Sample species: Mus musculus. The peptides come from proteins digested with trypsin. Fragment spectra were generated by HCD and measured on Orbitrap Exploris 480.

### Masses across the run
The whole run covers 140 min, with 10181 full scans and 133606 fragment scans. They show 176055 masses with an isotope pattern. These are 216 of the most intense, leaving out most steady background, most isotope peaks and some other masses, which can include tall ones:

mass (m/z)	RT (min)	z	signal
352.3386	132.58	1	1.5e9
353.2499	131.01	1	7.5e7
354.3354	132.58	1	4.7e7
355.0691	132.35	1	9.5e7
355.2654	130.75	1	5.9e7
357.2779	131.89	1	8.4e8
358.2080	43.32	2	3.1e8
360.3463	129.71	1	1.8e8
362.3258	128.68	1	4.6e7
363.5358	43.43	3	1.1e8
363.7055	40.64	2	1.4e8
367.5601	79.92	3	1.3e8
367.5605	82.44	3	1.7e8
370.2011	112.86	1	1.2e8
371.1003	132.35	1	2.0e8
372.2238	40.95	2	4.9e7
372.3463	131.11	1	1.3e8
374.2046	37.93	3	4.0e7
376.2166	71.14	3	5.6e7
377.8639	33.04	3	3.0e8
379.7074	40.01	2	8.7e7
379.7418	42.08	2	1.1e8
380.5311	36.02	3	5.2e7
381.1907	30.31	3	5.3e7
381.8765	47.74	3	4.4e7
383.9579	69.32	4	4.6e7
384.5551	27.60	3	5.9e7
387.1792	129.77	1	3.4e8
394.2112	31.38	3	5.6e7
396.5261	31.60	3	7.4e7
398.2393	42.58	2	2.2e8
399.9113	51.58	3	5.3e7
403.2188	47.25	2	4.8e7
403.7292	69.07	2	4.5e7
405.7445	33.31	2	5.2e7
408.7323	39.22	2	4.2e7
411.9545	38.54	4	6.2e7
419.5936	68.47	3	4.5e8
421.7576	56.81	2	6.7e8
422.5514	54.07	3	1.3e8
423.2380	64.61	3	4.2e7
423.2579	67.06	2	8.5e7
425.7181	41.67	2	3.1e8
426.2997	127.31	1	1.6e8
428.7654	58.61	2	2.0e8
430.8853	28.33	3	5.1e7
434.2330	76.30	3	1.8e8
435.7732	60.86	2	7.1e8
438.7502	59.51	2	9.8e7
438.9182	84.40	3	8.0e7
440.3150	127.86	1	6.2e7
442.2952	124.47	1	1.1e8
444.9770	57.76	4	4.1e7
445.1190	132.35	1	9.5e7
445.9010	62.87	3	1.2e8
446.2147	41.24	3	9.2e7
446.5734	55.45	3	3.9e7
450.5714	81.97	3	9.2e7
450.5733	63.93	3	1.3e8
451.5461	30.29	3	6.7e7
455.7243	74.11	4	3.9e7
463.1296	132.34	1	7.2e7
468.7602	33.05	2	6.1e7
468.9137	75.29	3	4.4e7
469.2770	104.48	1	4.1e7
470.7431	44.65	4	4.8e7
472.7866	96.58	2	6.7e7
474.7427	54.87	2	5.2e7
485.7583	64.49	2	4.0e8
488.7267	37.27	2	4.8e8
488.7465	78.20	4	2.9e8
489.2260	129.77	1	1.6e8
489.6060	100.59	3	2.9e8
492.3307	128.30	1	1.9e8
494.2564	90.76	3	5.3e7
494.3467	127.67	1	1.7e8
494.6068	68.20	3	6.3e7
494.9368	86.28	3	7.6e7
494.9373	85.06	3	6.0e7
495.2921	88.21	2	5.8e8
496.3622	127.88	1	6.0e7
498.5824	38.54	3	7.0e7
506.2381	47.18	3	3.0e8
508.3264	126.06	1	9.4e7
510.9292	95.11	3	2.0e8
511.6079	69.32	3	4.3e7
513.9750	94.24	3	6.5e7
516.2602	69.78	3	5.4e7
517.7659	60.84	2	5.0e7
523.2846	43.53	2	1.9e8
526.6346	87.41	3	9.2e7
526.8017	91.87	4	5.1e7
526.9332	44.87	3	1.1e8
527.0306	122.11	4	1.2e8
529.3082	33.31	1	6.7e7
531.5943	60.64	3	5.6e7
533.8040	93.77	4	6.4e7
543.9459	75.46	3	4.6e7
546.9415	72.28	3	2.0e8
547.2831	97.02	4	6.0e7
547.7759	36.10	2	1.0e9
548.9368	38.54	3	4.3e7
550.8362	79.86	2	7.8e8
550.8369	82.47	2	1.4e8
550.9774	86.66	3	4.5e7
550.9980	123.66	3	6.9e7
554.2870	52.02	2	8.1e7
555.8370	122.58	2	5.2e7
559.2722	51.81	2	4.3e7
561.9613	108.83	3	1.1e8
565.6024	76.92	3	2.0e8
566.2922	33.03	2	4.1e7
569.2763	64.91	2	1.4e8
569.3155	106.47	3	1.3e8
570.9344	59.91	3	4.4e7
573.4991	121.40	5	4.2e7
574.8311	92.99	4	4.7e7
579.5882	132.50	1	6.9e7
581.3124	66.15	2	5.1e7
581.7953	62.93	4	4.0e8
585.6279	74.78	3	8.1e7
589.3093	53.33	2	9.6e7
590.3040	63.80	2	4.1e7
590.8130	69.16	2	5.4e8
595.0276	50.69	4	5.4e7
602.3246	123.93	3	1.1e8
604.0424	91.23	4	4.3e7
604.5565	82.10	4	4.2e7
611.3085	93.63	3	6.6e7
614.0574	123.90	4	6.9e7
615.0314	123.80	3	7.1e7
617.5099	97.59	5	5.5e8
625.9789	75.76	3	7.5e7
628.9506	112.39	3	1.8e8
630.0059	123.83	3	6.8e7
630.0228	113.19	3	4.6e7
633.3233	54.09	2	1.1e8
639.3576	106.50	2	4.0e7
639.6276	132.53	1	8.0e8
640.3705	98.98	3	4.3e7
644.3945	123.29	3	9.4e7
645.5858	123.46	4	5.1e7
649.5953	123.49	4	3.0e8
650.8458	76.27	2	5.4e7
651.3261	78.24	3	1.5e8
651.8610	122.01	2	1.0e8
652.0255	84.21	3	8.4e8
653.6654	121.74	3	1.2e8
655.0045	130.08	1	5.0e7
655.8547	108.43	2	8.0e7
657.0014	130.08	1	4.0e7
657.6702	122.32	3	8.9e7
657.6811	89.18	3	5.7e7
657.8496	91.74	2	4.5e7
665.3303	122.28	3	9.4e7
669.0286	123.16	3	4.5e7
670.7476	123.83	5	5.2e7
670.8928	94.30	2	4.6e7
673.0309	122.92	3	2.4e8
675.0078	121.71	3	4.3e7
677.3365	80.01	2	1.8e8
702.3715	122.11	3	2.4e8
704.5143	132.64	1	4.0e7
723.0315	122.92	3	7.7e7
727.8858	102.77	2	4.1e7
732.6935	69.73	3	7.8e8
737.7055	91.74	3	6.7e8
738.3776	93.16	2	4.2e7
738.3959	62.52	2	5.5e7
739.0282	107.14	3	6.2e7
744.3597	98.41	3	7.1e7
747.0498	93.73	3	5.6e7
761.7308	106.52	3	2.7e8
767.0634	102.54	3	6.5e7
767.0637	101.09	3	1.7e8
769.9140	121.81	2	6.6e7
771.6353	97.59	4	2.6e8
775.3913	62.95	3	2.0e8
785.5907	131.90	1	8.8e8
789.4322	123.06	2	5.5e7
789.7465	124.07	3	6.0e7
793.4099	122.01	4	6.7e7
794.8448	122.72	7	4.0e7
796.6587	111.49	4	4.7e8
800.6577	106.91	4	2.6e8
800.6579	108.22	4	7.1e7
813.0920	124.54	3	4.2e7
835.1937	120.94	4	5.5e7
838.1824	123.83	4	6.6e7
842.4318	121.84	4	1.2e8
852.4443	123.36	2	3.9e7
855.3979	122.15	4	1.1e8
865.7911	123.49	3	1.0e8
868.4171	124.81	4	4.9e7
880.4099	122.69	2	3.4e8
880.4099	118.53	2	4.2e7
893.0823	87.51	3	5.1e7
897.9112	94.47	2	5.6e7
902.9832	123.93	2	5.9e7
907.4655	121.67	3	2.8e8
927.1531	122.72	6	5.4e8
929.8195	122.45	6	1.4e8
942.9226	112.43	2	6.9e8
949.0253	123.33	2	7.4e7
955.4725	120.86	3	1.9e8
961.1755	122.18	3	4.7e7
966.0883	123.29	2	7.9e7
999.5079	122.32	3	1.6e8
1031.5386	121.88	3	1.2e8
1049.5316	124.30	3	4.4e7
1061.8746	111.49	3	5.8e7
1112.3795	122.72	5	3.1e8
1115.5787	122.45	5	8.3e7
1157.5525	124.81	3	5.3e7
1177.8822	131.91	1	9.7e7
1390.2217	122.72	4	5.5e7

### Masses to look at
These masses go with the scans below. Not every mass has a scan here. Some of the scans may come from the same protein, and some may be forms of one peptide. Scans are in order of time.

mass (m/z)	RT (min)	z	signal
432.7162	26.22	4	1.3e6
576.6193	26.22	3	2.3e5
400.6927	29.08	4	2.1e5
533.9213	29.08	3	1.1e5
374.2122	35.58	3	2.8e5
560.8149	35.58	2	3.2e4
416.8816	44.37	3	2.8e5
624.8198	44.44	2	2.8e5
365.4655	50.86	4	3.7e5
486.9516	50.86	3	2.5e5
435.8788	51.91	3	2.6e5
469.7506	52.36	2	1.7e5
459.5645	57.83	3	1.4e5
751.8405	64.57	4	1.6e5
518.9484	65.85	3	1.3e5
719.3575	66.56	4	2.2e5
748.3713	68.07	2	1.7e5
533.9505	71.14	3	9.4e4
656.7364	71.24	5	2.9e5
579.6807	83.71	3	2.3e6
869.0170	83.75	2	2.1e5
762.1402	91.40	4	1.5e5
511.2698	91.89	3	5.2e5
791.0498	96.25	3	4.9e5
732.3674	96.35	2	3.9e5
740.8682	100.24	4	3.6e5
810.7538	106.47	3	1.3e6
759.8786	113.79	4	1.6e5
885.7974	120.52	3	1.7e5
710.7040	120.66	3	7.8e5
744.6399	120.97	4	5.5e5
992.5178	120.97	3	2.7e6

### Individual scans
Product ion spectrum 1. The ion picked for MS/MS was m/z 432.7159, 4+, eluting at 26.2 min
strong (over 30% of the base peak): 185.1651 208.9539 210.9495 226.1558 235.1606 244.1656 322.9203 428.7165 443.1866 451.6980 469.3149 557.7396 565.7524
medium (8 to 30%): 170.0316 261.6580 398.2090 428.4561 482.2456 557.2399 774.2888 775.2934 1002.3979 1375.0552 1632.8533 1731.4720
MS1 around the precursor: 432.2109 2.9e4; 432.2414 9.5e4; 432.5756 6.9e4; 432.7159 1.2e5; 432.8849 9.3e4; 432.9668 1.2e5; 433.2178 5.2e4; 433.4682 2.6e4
Top candidate: KEEREDDIDEPKPK
Match probability: 90%
From: Cell division cycle and apoptosis regulator protein 1 (Ccar1, Q8CH18)
Peak identities: y2-18 226.1558 | y4(2+) 235.1606 | y2 244.1656 | prec-17(4+) 428.4561 | b7-17(2+) 443.1866 | b7(2+) 451.6980 | y4 469.3149 | b9-17(2+) 557.2399 | b9-17(2+) isotope 557.7396 | b9(2+) 565.7524

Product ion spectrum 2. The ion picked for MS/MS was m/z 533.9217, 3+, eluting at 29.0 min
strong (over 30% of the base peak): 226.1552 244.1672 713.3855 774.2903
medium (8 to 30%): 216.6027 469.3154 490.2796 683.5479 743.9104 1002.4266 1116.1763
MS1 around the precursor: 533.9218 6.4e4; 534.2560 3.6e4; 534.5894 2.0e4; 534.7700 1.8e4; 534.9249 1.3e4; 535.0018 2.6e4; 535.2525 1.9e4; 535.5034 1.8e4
Top candidate: EEREDDIDEPKPK
Match probability: 90%
From: Cell division cycle and apoptosis regulator protein 1 (Ccar1, Q8CH18)
Peak identities: y2-18 226.1552 | y2 244.1672 | y4 469.3154 | y6 713.3855 | b6 774.2903

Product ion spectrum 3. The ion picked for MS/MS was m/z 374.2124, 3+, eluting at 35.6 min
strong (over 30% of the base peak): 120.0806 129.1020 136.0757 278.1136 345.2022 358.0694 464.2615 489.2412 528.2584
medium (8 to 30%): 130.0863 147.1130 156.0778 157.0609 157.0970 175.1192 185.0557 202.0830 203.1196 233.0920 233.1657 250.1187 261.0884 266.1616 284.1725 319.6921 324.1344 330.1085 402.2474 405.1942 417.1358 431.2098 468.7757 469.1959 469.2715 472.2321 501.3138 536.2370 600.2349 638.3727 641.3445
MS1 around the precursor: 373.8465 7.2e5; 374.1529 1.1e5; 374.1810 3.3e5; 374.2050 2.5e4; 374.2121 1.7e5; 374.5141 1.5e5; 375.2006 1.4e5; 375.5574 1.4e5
Top candidate: SPGQIHVVQR
Match probability: 90%
From: Phosphatidylinositol 4,5-bisphosphate 3-kinase catalytic subunit gamma isoform (Pik3cg, Q9JHG7)
Peak identities: a2 157.0970 | y1 175.1192 | y5(2+) 319.6921 | y9(3+) 345.2022 | y3 402.2474 | y8(2+) 468.7757 | y4 501.3138 | y5 638.3727

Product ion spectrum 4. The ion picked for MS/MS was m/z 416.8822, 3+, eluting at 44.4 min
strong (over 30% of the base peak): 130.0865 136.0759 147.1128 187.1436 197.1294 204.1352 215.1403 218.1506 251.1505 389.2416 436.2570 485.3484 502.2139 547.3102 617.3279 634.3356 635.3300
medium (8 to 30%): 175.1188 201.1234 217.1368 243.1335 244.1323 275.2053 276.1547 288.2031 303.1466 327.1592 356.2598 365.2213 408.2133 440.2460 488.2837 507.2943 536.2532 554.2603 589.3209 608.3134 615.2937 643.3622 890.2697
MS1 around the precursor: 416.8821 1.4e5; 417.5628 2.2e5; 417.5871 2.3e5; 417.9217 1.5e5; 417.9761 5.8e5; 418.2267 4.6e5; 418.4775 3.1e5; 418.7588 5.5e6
Top candidate: KDEELSSALEK
Match probability: 99%
From: Tumor susceptibility gene 101 protein (Tsg101, Q61187)
Peak identities: y1-17 130.0865 | y1 147.1128 | b2 244.1323 | y2 276.1547 | y3 389.2416 | b4 502.2139 | y5 547.3102 | b5 615.2937 | y6 634.3356

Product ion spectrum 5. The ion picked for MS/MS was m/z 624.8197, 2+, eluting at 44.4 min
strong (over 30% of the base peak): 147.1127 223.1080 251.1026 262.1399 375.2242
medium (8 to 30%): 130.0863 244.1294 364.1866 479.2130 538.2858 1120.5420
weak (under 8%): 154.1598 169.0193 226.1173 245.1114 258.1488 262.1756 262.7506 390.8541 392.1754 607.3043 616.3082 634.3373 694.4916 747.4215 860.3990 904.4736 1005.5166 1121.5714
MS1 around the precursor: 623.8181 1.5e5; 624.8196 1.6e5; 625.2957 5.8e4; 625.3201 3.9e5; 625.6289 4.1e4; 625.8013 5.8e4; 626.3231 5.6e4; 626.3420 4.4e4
The same neutral mass as scan 4, in a different charge state and at about the same time. The peaks in common include scan 4's b2, y1 and y6.
Top candidate: KDEELSSALEK
Match probability: 99%
From: Tumor susceptibility gene 101 protein (Tsg101, Q61187)
Peak identities: y1-17 130.0863 | y1 147.1127 | b2-18 226.1173 | b2 244.1294 | y2-18 258.1488 | prec-17(2+) 616.3082 | y6 634.3373 | y7 747.4215 | b8 860.3990 | y9 1005.5166 | y10 1120.5420

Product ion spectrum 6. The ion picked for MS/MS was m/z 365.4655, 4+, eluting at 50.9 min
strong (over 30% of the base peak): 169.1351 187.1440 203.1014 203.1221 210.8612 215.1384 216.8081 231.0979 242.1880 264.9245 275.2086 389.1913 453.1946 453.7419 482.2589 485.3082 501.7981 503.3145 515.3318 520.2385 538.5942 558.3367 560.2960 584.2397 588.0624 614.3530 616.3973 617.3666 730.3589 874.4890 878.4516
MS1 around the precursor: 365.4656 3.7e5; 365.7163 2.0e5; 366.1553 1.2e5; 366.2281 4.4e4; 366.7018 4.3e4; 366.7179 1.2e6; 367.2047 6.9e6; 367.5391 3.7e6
Top candidate: ITELKEEIEVKK
Match probability: 99%
From: Prefoldin subunit 4 (Pfdn4, Q3UWL8)
Peak identities: a2 187.1440 | b2 215.1384 | y2 275.2086 | y4-18 485.3082 | y8(2+) 501.7981 | y4 503.3145 | y9(2+) 558.3367 | y10-17(2+) 614.3530 | y5 616.3973 | y7 874.4890

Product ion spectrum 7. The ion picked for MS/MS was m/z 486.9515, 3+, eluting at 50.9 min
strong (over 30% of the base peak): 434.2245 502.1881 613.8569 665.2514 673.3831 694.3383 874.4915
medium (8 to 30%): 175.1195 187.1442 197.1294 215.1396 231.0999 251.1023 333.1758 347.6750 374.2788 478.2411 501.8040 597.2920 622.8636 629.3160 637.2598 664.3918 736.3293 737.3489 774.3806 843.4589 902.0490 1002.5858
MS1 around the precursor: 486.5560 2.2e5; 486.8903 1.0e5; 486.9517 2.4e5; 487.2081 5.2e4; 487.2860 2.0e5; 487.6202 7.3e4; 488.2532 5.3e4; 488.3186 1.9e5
The same neutral mass as scan 6, at another charge and at about the same time. The peaks in common include scan 6's b2, y7 and y8(2+).
Top candidate: ITELKEEIEVKK
Match probability: 99%
From: Prefoldin subunit 4 (Pfdn4, Q3UWL8)
Peak identities: a2 187.1442 | b2-18 197.1294 | b2 215.1396 | y3 374.2788 | y8(2+) 501.8040 | y10-18(2+) 613.8569 | y10(2+) 622.8636 | y11-18(2+) 664.3918 | y11(2+) 673.3831 | b7 843.4589 | y7 874.4915 | y8 1002.5858
Likely co-fragmented peptide: DRDDYVPYTGEK (3+, m/z 486.56): y3 333.1758 | y4 434.2245 | b4 502.1881 | y5 597.2920 | b5 665.2514

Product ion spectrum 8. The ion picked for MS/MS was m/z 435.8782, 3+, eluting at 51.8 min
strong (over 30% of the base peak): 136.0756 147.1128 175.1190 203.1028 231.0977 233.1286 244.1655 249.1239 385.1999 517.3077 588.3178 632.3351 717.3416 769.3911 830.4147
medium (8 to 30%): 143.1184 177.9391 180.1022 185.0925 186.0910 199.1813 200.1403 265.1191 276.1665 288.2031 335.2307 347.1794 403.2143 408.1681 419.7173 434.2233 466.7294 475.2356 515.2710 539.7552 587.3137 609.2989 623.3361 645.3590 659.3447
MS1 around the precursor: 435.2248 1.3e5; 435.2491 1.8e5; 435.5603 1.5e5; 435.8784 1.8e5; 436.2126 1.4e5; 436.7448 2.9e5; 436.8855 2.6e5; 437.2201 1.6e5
Top candidate: FEPYHDSALAR
Match probability: 99%
From: Phosphatidylinositol 4,5-bisphosphate 3-kinase catalytic subunit gamma isoform (Pik3cg, Q9JHG7)
Peak identities: Y immonium 136.0756 | y1 175.1190 | a2 249.1239 | y7(2+) 385.1999 | y8(2+) 466.7294 | y5 517.3077 | y6 632.3351 | y7 769.3911

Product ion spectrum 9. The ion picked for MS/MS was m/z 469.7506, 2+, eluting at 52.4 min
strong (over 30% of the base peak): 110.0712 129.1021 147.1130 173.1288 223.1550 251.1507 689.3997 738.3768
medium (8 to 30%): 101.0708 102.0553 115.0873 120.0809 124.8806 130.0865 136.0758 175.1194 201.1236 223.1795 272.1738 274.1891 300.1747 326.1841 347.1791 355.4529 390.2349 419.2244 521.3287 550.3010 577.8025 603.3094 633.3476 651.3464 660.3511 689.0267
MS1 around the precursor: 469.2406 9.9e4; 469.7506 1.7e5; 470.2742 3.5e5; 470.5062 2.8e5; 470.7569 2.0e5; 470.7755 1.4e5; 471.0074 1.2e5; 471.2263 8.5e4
Top candidate: TVSTFEVR
Match probability: 99%
From: EGF domain-specific O-linked N-acetylglucosamine transferase (Eogt, Q8BYW9)
Peak identities: E immonium 102.0553 | F immonium 120.0809 | a2 173.1288 | y1 175.1194 | b2 201.1236 | y2 274.1891 | y7(2+) 419.2244 | y4 550.3010 | y5-18 633.3476 | y5 651.3464 | y6 738.3768

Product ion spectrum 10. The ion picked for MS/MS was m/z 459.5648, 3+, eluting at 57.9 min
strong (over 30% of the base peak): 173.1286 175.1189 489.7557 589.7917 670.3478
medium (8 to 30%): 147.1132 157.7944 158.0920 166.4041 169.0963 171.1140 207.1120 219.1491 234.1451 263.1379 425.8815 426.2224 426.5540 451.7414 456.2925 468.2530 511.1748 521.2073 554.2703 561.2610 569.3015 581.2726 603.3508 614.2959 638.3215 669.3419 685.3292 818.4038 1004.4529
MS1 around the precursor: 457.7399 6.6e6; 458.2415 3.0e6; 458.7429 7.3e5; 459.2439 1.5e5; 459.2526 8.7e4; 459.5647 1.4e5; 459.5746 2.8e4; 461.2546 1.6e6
Top candidate: TPAEIREEFER
Match probability: 95%
From: DnaJ homolog subfamily C member 11 (Dnajc11, Q5U458)
Peak identities: y1-17 158.0920 | a2 171.1140 | y1 175.1189 | y10(3+) 425.8815 | y7(2+) 489.7557 | y8(2+) 554.2703 | y9-17(2+) 581.2726 | y9(2+) 589.7917 | y10(2+) 638.3215

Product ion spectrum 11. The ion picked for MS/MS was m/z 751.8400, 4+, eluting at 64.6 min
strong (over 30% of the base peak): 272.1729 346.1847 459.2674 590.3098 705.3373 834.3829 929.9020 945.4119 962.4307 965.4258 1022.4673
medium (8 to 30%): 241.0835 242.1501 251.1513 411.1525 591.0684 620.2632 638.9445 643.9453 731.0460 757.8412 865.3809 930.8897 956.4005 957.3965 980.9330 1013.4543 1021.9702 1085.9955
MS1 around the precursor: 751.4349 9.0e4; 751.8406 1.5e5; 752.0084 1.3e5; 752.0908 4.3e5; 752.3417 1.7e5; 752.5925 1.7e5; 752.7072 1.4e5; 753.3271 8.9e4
Top candidate: KLTDTSKDDENHEESEALQEDMLGNR
Match probability: 90%
From: Cell division cycle and apoptosis regulator protein 1 (Ccar1, Q8CH18)
Peak identities: internal LQ 242.1501 | y3 346.1847 | y4 459.2674 | y5 590.3098 | b16(3+) 620.2632 | b17(3+) 643.9453 | y6 705.3373 | y7 834.3829 | b15(2+) 865.3809 | b16(2+) 929.9020 | y8-17 945.4119 | b17-18(2+) 956.4005 | y8 962.4307 | b17(2+) 965.4258 | b18-17(2+) 1013.4543 | b18(2+) 1021.9702 | b18(2+) isotope 1022.4673 | b19(2+) 1085.9955

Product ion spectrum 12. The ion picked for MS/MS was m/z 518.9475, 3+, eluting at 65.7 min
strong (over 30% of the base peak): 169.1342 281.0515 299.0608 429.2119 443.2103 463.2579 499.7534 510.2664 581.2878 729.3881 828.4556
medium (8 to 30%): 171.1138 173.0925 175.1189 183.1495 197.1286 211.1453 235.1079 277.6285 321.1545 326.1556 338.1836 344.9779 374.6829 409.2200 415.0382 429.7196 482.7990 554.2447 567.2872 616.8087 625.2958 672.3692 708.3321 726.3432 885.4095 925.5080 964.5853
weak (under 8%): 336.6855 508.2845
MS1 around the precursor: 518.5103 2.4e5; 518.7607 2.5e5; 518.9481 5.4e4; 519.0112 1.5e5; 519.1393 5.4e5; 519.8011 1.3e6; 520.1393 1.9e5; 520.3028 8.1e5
Top candidate: no confident match
Part of the spectrum fits: RHEMPPHIYAITDTAYR (4+, m/z 518.51): y1 175.1189 | y2 338.1836 | y3 409.2200 | y4 510.2664 | y5 625.2958 | y6 726.3432 | b7 885.4095

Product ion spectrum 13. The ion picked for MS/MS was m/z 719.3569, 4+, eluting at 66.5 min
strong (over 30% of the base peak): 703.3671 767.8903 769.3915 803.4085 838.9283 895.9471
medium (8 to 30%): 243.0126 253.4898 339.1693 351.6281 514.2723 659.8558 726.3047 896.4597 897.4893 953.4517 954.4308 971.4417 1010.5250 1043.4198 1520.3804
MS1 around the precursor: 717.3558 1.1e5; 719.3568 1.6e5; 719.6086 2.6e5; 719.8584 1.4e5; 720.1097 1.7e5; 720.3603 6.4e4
Top candidate: QNIQDGSLDLNAAESGVQHKPSAPQGGR
Match probability: 90%
From: Ras-related protein Rab-14 (Rab14, Q91V41)
Peak identities: b3-17 339.1693 | y5 514.2723 | y13(2+) 659.8558 | y14(2+) 703.3671 | b7-17 726.3047 | y15(2+) 767.8903 | y8 769.3915 | y16(2+) 803.4085 | y17(2+) 838.9283 | y18(2+) 895.9471 | y9 897.4893 | b9 971.4417

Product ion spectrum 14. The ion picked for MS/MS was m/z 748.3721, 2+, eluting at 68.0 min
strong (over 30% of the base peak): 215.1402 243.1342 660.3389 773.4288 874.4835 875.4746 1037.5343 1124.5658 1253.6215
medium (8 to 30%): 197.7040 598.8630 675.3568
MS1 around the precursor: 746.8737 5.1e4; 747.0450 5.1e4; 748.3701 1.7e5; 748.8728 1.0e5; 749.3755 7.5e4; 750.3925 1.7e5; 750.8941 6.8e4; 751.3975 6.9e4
Top candidate: IEESYTLNSNLGR
Match probability: 99%
From: Leukocyte elastase inhibitor A (Serpinb1a, Q9D154)
Peak identities: a2 215.1402 | b2 243.1342 | y6 660.3389 | y7 773.4288 | y8 874.4835 | y9 1037.5343 | y10 1124.5658 | y11 1253.6215

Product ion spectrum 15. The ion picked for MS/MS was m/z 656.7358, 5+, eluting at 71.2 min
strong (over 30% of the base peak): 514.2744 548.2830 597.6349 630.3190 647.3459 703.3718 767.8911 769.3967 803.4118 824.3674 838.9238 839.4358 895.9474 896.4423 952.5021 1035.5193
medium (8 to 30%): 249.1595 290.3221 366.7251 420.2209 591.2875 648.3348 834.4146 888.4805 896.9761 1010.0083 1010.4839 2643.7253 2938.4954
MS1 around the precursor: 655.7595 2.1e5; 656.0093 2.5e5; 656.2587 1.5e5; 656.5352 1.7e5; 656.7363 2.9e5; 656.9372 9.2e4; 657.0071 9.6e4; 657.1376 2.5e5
Top candidate: KIYQNIQDGSLDLNAAESGVQHKPSAPQGGR with an M+1 precursor
Match probability: 70%
Not ruled out: KIYQNIQDGSLDLDAAESGVQHKPSAPQGGR, probability 20%
The evidence is split between these peptides.
From: Ras-related protein Rab-14 (Rab14, Q91V41), if the peptide is right
Peak identities for the first candidate: y5 514.2744 | y18(3+) 597.6349 | b5-17 630.3190 | b5 647.3459 | y14(2+) 703.3718 | y15(2+) 767.8911 | y8 769.3967 | y16(2+) 803.4118 | y17(2+) 838.9238 | b7 888.4805 | y18(2+) 895.9474 | y18(2+) isotope 896.4423 | y19(2+) 952.5021 | y20(2+) 1010.0083 | b30(3+) 1035.5193

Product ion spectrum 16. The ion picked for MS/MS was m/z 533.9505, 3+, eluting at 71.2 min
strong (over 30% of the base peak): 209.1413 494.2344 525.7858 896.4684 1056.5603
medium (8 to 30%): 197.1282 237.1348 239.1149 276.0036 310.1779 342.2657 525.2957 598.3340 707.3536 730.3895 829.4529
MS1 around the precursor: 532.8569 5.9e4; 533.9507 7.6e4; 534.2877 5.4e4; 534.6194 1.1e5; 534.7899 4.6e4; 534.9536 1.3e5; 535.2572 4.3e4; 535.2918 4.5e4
Top candidate: HLDQPLPTSISTYK
Match probability: 60%
From: DNA repair protein complementing XP-C cells homolog (Xpc, P51612), if the peptide is right
Peak identities: y2 310.1779 | b4 494.2344 | y8 896.4684

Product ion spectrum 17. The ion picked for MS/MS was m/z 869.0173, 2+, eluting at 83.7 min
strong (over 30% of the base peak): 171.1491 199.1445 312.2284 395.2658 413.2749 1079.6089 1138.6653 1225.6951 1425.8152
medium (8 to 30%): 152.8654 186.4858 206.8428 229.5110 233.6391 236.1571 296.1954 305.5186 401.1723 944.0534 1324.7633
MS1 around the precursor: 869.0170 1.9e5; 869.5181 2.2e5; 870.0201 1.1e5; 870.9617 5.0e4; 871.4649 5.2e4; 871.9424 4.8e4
Top candidate: VVLTVSSGGQHTVLLVK
Match probability: 90%
From: Regulator of chromosome condensation (Rcc1, Q8VE37)
Peak identities: a2 171.1491 | b2 199.1445 | b3 312.2284 | b4-18 395.2658 | b4 413.2749 | y11 1138.6653 | y12 1225.6951 | y13 1324.7633 | y14 1425.8152

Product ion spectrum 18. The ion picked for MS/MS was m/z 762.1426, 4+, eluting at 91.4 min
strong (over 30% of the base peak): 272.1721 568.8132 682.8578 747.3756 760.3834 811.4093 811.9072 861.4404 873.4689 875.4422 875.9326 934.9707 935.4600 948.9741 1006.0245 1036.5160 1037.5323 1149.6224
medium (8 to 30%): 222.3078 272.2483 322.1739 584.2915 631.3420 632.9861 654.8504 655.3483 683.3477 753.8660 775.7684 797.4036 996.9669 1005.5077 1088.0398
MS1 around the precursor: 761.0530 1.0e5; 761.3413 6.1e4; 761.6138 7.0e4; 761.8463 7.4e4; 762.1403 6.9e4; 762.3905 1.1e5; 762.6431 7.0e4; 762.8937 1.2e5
Top candidate: RNPQREEIIGNGEQQFIYIENGDVVK
Match probability: 90%
From: Endoribonuclease LACTB2 (Lactb2, Q99KR3)
Peak identities: b9(2+) 568.8132 | y6 631.3420 | b16(3+) 632.9861 | b12(2+) 682.8578 | b13(2+) 747.3756 | y7 760.3834 | b14(2+) 811.4093 | b14(2+) isotope 811.9072 | y8 873.4689 | b15(2+) 875.4422 | b16(2+) 948.9741 | b17(2+) 1005.5077 | y9 1036.5160 | y10 1149.6224

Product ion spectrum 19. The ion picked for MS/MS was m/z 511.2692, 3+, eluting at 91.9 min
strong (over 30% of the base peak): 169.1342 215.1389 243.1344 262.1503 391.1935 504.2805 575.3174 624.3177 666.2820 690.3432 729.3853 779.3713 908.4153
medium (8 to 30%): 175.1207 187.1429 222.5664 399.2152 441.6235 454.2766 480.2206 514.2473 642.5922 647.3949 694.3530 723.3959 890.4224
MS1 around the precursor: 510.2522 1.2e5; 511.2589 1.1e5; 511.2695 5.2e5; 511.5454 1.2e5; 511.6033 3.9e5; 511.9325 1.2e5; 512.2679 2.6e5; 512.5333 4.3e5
Top candidate: KTLQEEIDALESR
Match probability: 99%
From: Prefoldin subunit 4 (Pfdn4, Q3UWL8)
Peak identities: y1 175.1207 | y2 262.1503 | y3 391.1935 | y4 504.2805 | y5 575.3174 | y6 690.3432 | b6 729.3853

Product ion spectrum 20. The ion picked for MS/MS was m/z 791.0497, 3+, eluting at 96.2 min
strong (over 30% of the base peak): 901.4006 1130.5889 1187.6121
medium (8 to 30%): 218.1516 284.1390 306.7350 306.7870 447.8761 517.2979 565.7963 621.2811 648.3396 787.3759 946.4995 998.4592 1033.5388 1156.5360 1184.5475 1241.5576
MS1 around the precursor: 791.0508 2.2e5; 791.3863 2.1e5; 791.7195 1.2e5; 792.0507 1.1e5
Top candidate: VREATNDDPWGPSGQLMGEIAK
Match probability: 90%
From: Clathrin interactor 1 (Clint1, Q99KN9)
Peak identities: y2 218.1516 | internal PW 284.1390 | y5 517.2979 | y11(2+) 565.7963 | b11(2+) 621.2811 | y6 648.3396 | b8 901.4006 | y9 946.4995 | b9 998.4592 | y10 1033.5388 | y11 1130.5889 | a10 1156.5360 | b10 1184.5475 | y12 1187.6121 | b11 1241.5576

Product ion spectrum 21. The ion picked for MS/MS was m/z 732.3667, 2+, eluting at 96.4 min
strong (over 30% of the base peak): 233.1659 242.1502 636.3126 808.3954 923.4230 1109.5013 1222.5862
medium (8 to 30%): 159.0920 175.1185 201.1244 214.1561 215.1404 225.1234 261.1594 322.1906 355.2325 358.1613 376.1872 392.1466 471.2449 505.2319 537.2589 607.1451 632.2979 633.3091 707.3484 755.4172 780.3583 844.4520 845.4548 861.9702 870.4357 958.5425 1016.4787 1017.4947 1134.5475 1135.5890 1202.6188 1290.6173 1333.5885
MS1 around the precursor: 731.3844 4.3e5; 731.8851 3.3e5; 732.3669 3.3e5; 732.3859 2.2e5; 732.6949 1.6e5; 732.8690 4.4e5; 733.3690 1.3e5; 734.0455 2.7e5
Top candidate: LQIWDTAGQERF
Match probability: 95%
From: Ras-related protein Rab-14 (Rab14, Q91V41) (or a close relative)
Peak identities: W immonium 159.0920 | a2 214.1561 | b2-17 225.1234 | b2 242.1502 | y2 322.1906 | b3 355.2325 | y5 636.3126 | y6 707.3484 | y7 808.3954 | y8 923.4230 | y9 1109.5013 | y10 1222.5862

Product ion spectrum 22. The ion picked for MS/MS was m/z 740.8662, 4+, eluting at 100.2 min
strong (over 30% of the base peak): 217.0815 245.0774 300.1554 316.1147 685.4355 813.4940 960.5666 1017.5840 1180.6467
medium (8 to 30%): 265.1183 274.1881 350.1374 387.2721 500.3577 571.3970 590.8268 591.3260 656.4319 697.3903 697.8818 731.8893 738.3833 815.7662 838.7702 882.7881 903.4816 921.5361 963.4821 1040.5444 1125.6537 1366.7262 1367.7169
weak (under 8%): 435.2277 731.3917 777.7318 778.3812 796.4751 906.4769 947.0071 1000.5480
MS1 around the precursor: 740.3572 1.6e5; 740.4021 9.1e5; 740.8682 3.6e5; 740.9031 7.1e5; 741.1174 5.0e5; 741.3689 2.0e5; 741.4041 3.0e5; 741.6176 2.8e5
Top candidate: DEAMAIGGHWSPSLDGPNPEKDPSVLIK
Match probability: 90%
From: Cell division cycle and apoptosis regulator protein 1 (Ccar1, Q8CH18)
Peak identities: a2 217.0815 | b2 245.0774 | b3 316.1147 | y6 656.4319 | y13(2+) 697.3903 | y24(3+) 838.7702 | y17(2+) 903.4816 | y18(2+) 947.0071 | y10 1125.6537
Likely co-fragmented peptide: LGEYGFQNAILVR (2+, m/z 740.40): y2 274.1881 | b3 300.1554 | y3 387.2721 | y4 500.3577 | y5 571.3970 | y6 685.4355 | y7 813.4940 | y8 960.5666 | y9 1017.5840 | y10 1180.6467

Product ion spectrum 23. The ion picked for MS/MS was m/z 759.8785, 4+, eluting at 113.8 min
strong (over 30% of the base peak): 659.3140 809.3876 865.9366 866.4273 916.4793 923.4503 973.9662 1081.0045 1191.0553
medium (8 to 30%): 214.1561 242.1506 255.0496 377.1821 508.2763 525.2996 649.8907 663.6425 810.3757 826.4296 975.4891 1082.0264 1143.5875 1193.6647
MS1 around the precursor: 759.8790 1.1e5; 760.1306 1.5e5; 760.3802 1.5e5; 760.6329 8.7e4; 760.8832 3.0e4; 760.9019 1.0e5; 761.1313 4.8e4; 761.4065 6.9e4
Top candidate: QLTSLIGYDVTDISNVHDDELEFTRR
Match probability: 90%
From: Phosphatidylinositol 4,5-bisphosphate 3-kinase catalytic subunit gamma isoform (Pik3cg, Q9JHG7)
Peak identities: a2 214.1561 | b2 242.1506 | b5-18 525.2996 | y10(2+) 659.3140 | y13(2+) 809.3876 | y14(2+) 865.9366 | y15(2+) 923.4503 | y16(2+) 973.9662 | y18(2+) 1081.0045 | y20(2+) 1191.0553

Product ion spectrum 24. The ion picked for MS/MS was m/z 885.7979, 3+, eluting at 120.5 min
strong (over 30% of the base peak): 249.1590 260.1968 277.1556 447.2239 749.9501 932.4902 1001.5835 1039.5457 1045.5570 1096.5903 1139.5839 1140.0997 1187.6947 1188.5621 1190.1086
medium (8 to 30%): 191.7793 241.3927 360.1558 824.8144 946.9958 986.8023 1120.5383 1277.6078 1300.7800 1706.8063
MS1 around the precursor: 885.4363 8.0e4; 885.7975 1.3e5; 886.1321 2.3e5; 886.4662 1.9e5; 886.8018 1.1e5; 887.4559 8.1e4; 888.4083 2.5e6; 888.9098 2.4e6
Top candidate: IYTSIGEDYDERVLPSITTEILK
Match probability: 90%
From: Prohibitin 1 (Phb1, P67778)
Peak identities: a2 249.1590 | y2 260.1968 | b2 277.1556 | b4-18 447.2239 | y13(2+) 749.9501 | y9 1001.5835 | y18(2+) 1039.5457 | y20(2+) 1139.5839 | y21(2+) 1190.1086

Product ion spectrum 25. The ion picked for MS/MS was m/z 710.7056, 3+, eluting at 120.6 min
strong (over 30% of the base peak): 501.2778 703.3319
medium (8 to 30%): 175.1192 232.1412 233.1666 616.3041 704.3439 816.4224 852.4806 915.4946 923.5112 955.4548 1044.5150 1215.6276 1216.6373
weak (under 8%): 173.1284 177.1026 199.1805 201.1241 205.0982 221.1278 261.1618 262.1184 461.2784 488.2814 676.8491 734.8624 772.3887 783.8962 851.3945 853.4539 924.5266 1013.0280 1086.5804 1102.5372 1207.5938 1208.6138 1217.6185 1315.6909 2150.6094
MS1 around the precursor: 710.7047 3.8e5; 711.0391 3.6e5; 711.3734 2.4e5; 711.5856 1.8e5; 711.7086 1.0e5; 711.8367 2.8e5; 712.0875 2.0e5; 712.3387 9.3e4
Top candidate: LFNLVHQAYEVLSDPQTR
Match probability: 99%
From: DnaJ homolog subfamily C member 11 (Dnajc11, Q5U458)
Peak identities: internal LS-28 173.1284 | y1 175.1192 | internal LS 201.1241 | a2 233.1666 | b2 261.1618 | internal FN 262.1184 | b4 488.2814 | y4 501.2778 | y5 616.3041 | y6 703.3319 | y13(2+) 772.3887 | y7 816.4224 | b7 852.4806 | y8 915.4946 | b8 923.5112 | y9 1044.5150 | b9 1086.5804 | y10 1207.5938 | b10 1215.6276 | b10 isotope 1216.6373

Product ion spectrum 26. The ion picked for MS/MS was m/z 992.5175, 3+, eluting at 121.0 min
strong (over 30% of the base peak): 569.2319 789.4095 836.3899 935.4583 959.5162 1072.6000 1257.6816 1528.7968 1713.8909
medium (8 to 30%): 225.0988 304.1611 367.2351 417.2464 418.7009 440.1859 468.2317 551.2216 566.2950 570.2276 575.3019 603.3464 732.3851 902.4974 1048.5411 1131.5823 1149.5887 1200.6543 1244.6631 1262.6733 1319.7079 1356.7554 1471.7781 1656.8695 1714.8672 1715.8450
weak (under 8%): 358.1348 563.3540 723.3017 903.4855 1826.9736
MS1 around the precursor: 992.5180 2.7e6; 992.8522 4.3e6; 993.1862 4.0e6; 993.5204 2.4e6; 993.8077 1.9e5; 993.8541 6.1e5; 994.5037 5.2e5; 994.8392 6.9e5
Top candidate: SHNTEPGLVLTLGQGDVGQLGLGESVLER
Match probability: 99%
From: Regulator of chromosome condensation (Rcc1, Q8VE37)
Peak identities: b2 225.0988 | y2 304.1611 | internal GQGD 358.1348 | internal PGLV 367.2351 | y3 417.2464 | b8(2+) 418.7009 | b4 440.1859 | b9(2+) 468.2317 | b5-18 551.2216 | b11-18(2+) 566.2950 | b5 569.2319 | b11(2+) 575.3019 | y5 603.3464 | b7 723.3017 | y6 732.3851 | y7 789.4095 | b8 836.3899 | y8 902.4974 | b9 935.4583 | y9 959.5162 | b10 1048.5411 | y10 1072.6000 | b11-18 1131.5823 | b11 1149.5887 | y11 1200.6543 | b12-18 1244.6631 | y12 1257.6816 | b12 1262.6733 | b13 1319.7079 | y13 1356.7554 | y14 1471.7781 | y15 1528.7968 | y16 1656.8695 | y17 1713.8909 | y18 1826.9736

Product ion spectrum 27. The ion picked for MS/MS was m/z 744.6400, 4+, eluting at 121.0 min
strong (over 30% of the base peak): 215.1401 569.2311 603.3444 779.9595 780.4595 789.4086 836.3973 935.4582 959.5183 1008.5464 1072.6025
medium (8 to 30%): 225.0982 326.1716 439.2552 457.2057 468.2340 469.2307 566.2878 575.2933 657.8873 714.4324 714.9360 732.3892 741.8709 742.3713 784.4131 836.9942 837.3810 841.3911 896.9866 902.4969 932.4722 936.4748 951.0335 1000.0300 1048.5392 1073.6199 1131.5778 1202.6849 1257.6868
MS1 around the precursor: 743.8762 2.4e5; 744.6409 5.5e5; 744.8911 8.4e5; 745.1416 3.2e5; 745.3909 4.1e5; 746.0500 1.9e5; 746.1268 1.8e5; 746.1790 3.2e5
Same neutral mass as scan 26, in a different charge state and at about the same time. Recurring here: scan 26's b11(2+), y5, y6, y7, y8, y9, y10 and y12.
Top candidate: SHNTEPGLVLTLGQGDVGQLGLGESVLER
Match probability: 90%
From: Regulator of chromosome condensation (Rcc1, Q8VE37)
Peak identities: internal LT 215.1401 | b2 225.0982 | b9(2+) 468.2340 | b11-18(2+) 566.2878 | b5 569.2311 | b11(2+) 575.2933 | y5 603.3444 | y6 732.3892 | y7 789.4086 | b8 836.3973 | y8 902.4969 | b9 935.4582 | y9 959.5183 | b20-18(2+) 1000.0300 | b10 1048.5392 | y10 1072.6025 | b11-18 1131.5778 | y12 1257.6868

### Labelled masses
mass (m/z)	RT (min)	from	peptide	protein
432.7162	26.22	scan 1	KEEREDDIDEPKPK	Ccar1
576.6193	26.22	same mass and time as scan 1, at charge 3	KEEREDDIDEPKPK	Ccar1
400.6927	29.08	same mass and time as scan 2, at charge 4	EEREDDIDEPKPK	Ccar1
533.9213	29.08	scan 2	EEREDDIDEPKPK	Ccar1
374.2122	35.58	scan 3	SPGQIHVVQR	Pik3cg
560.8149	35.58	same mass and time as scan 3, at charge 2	SPGQIHVVQR	Pik3cg
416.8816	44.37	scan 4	KDEELSSALEK	Tsg101
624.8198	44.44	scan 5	KDEELSSALEK	Tsg101
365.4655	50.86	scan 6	ITELKEEIEVKK	Pfdn4
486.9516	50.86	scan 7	ITELKEEIEVKK	Pfdn4
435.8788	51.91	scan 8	FEPYHDSALAR	Pik3cg
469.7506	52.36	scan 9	TVSTFEVR	Eogt
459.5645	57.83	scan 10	TPAEIREEFER	Dnajc11
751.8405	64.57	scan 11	KLTDTSKDDENHEESEALQEDMLGNR	Ccar1
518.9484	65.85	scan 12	unlabelled	-
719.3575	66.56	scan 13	QNIQDGSLDLNAAESGVQHKPSAPQGGR	Rab14
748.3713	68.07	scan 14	IEESYTLNSNLGR	Serpinb1a
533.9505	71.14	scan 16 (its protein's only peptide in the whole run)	HLDQPLPTSISTYK (uncertain)	Xpc, if the peptide is right (rests on one peptide)
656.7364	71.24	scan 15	KIYQNIQDGSLDLNAAESGVQHKPSAPQGGR with an M+1 precursor (uncertain)	Rab14, if the peptide is right
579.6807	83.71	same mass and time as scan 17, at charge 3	VVLTVSSGGQHTVLLVK	Rcc1
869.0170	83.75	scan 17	VVLTVSSGGQHTVLLVK	Rcc1
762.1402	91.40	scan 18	RNPQREEIIGNGEQQFIYIENGDVVK	Lactb2
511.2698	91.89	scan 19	KTLQEEIDALESR	Pfdn4
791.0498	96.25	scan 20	VREATNDDPWGPSGQLMGEIAK	Clint1
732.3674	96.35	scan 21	LQIWDTAGQERF	Rab14 (or a close relative)
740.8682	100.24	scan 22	DEAMAIGGHWSPSLDGPNPEKDPSVLIK	Ccar1
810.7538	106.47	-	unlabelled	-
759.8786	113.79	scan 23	QLTSLIGYDVTDISNVHDDELEFTRR	Pik3cg
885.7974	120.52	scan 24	IYTSIGEDYDERVLPSITTEILK	Phb1
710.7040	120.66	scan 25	LFNLVHQAYEVLSDPQTR	Dnajc11
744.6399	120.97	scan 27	SHNTEPGLVLTLGQGDVGQLGLGESVLER	Rcc1
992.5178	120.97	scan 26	SHNTEPGLVLTLGQGDVGQLGLGESVLER	Rcc1

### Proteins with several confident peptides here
- Scans 1, 2, 11 and 22: 4 peptides of Cell division cycle and apoptosis regulator protein 1 (Ccar1, Q8CH18). These scans cover residues 492-519, 812-825 and 974-999 of its 1146 residues.
- Scans 3, 8 and 23: 3 peptides of Phosphatidylinositol 4,5-bisphosphate 3-kinase catalytic subunit gamma isoform (Pik3cg, Q9JHG7). These scans cover residues 131-140, 153-178 and 669-679 of its 1102 residues.
- Scans 6, 7 and 19: 2 peptides of Prefoldin subunit 4 (Pfdn4, Q3UWL8). These scans cover residues 33-44 and 92-104 of its 134 residues.
- Scans 10 and 25: 2 peptides of DnaJ homolog subfamily C member 11 (Dnajc11, Q5U458). These scans cover residues 58-75 and 99-109 of its 559 residues.
- Scans 13 and 21: 2 peptides of Ras-related protein Rab-14 (Rab14, Q91V41). These scans cover residues 62-73 and 174-201 of its 215 residues. 1 of the peptides could also come from a close relative. Scan 15 may belong here too.
- Scans 17, 26 and 27: 2 peptides of Regulator of chromosome condensation (Rcc1, Q8VE37). These scans cover residues 29-57 and 400-416 of its 421 residues.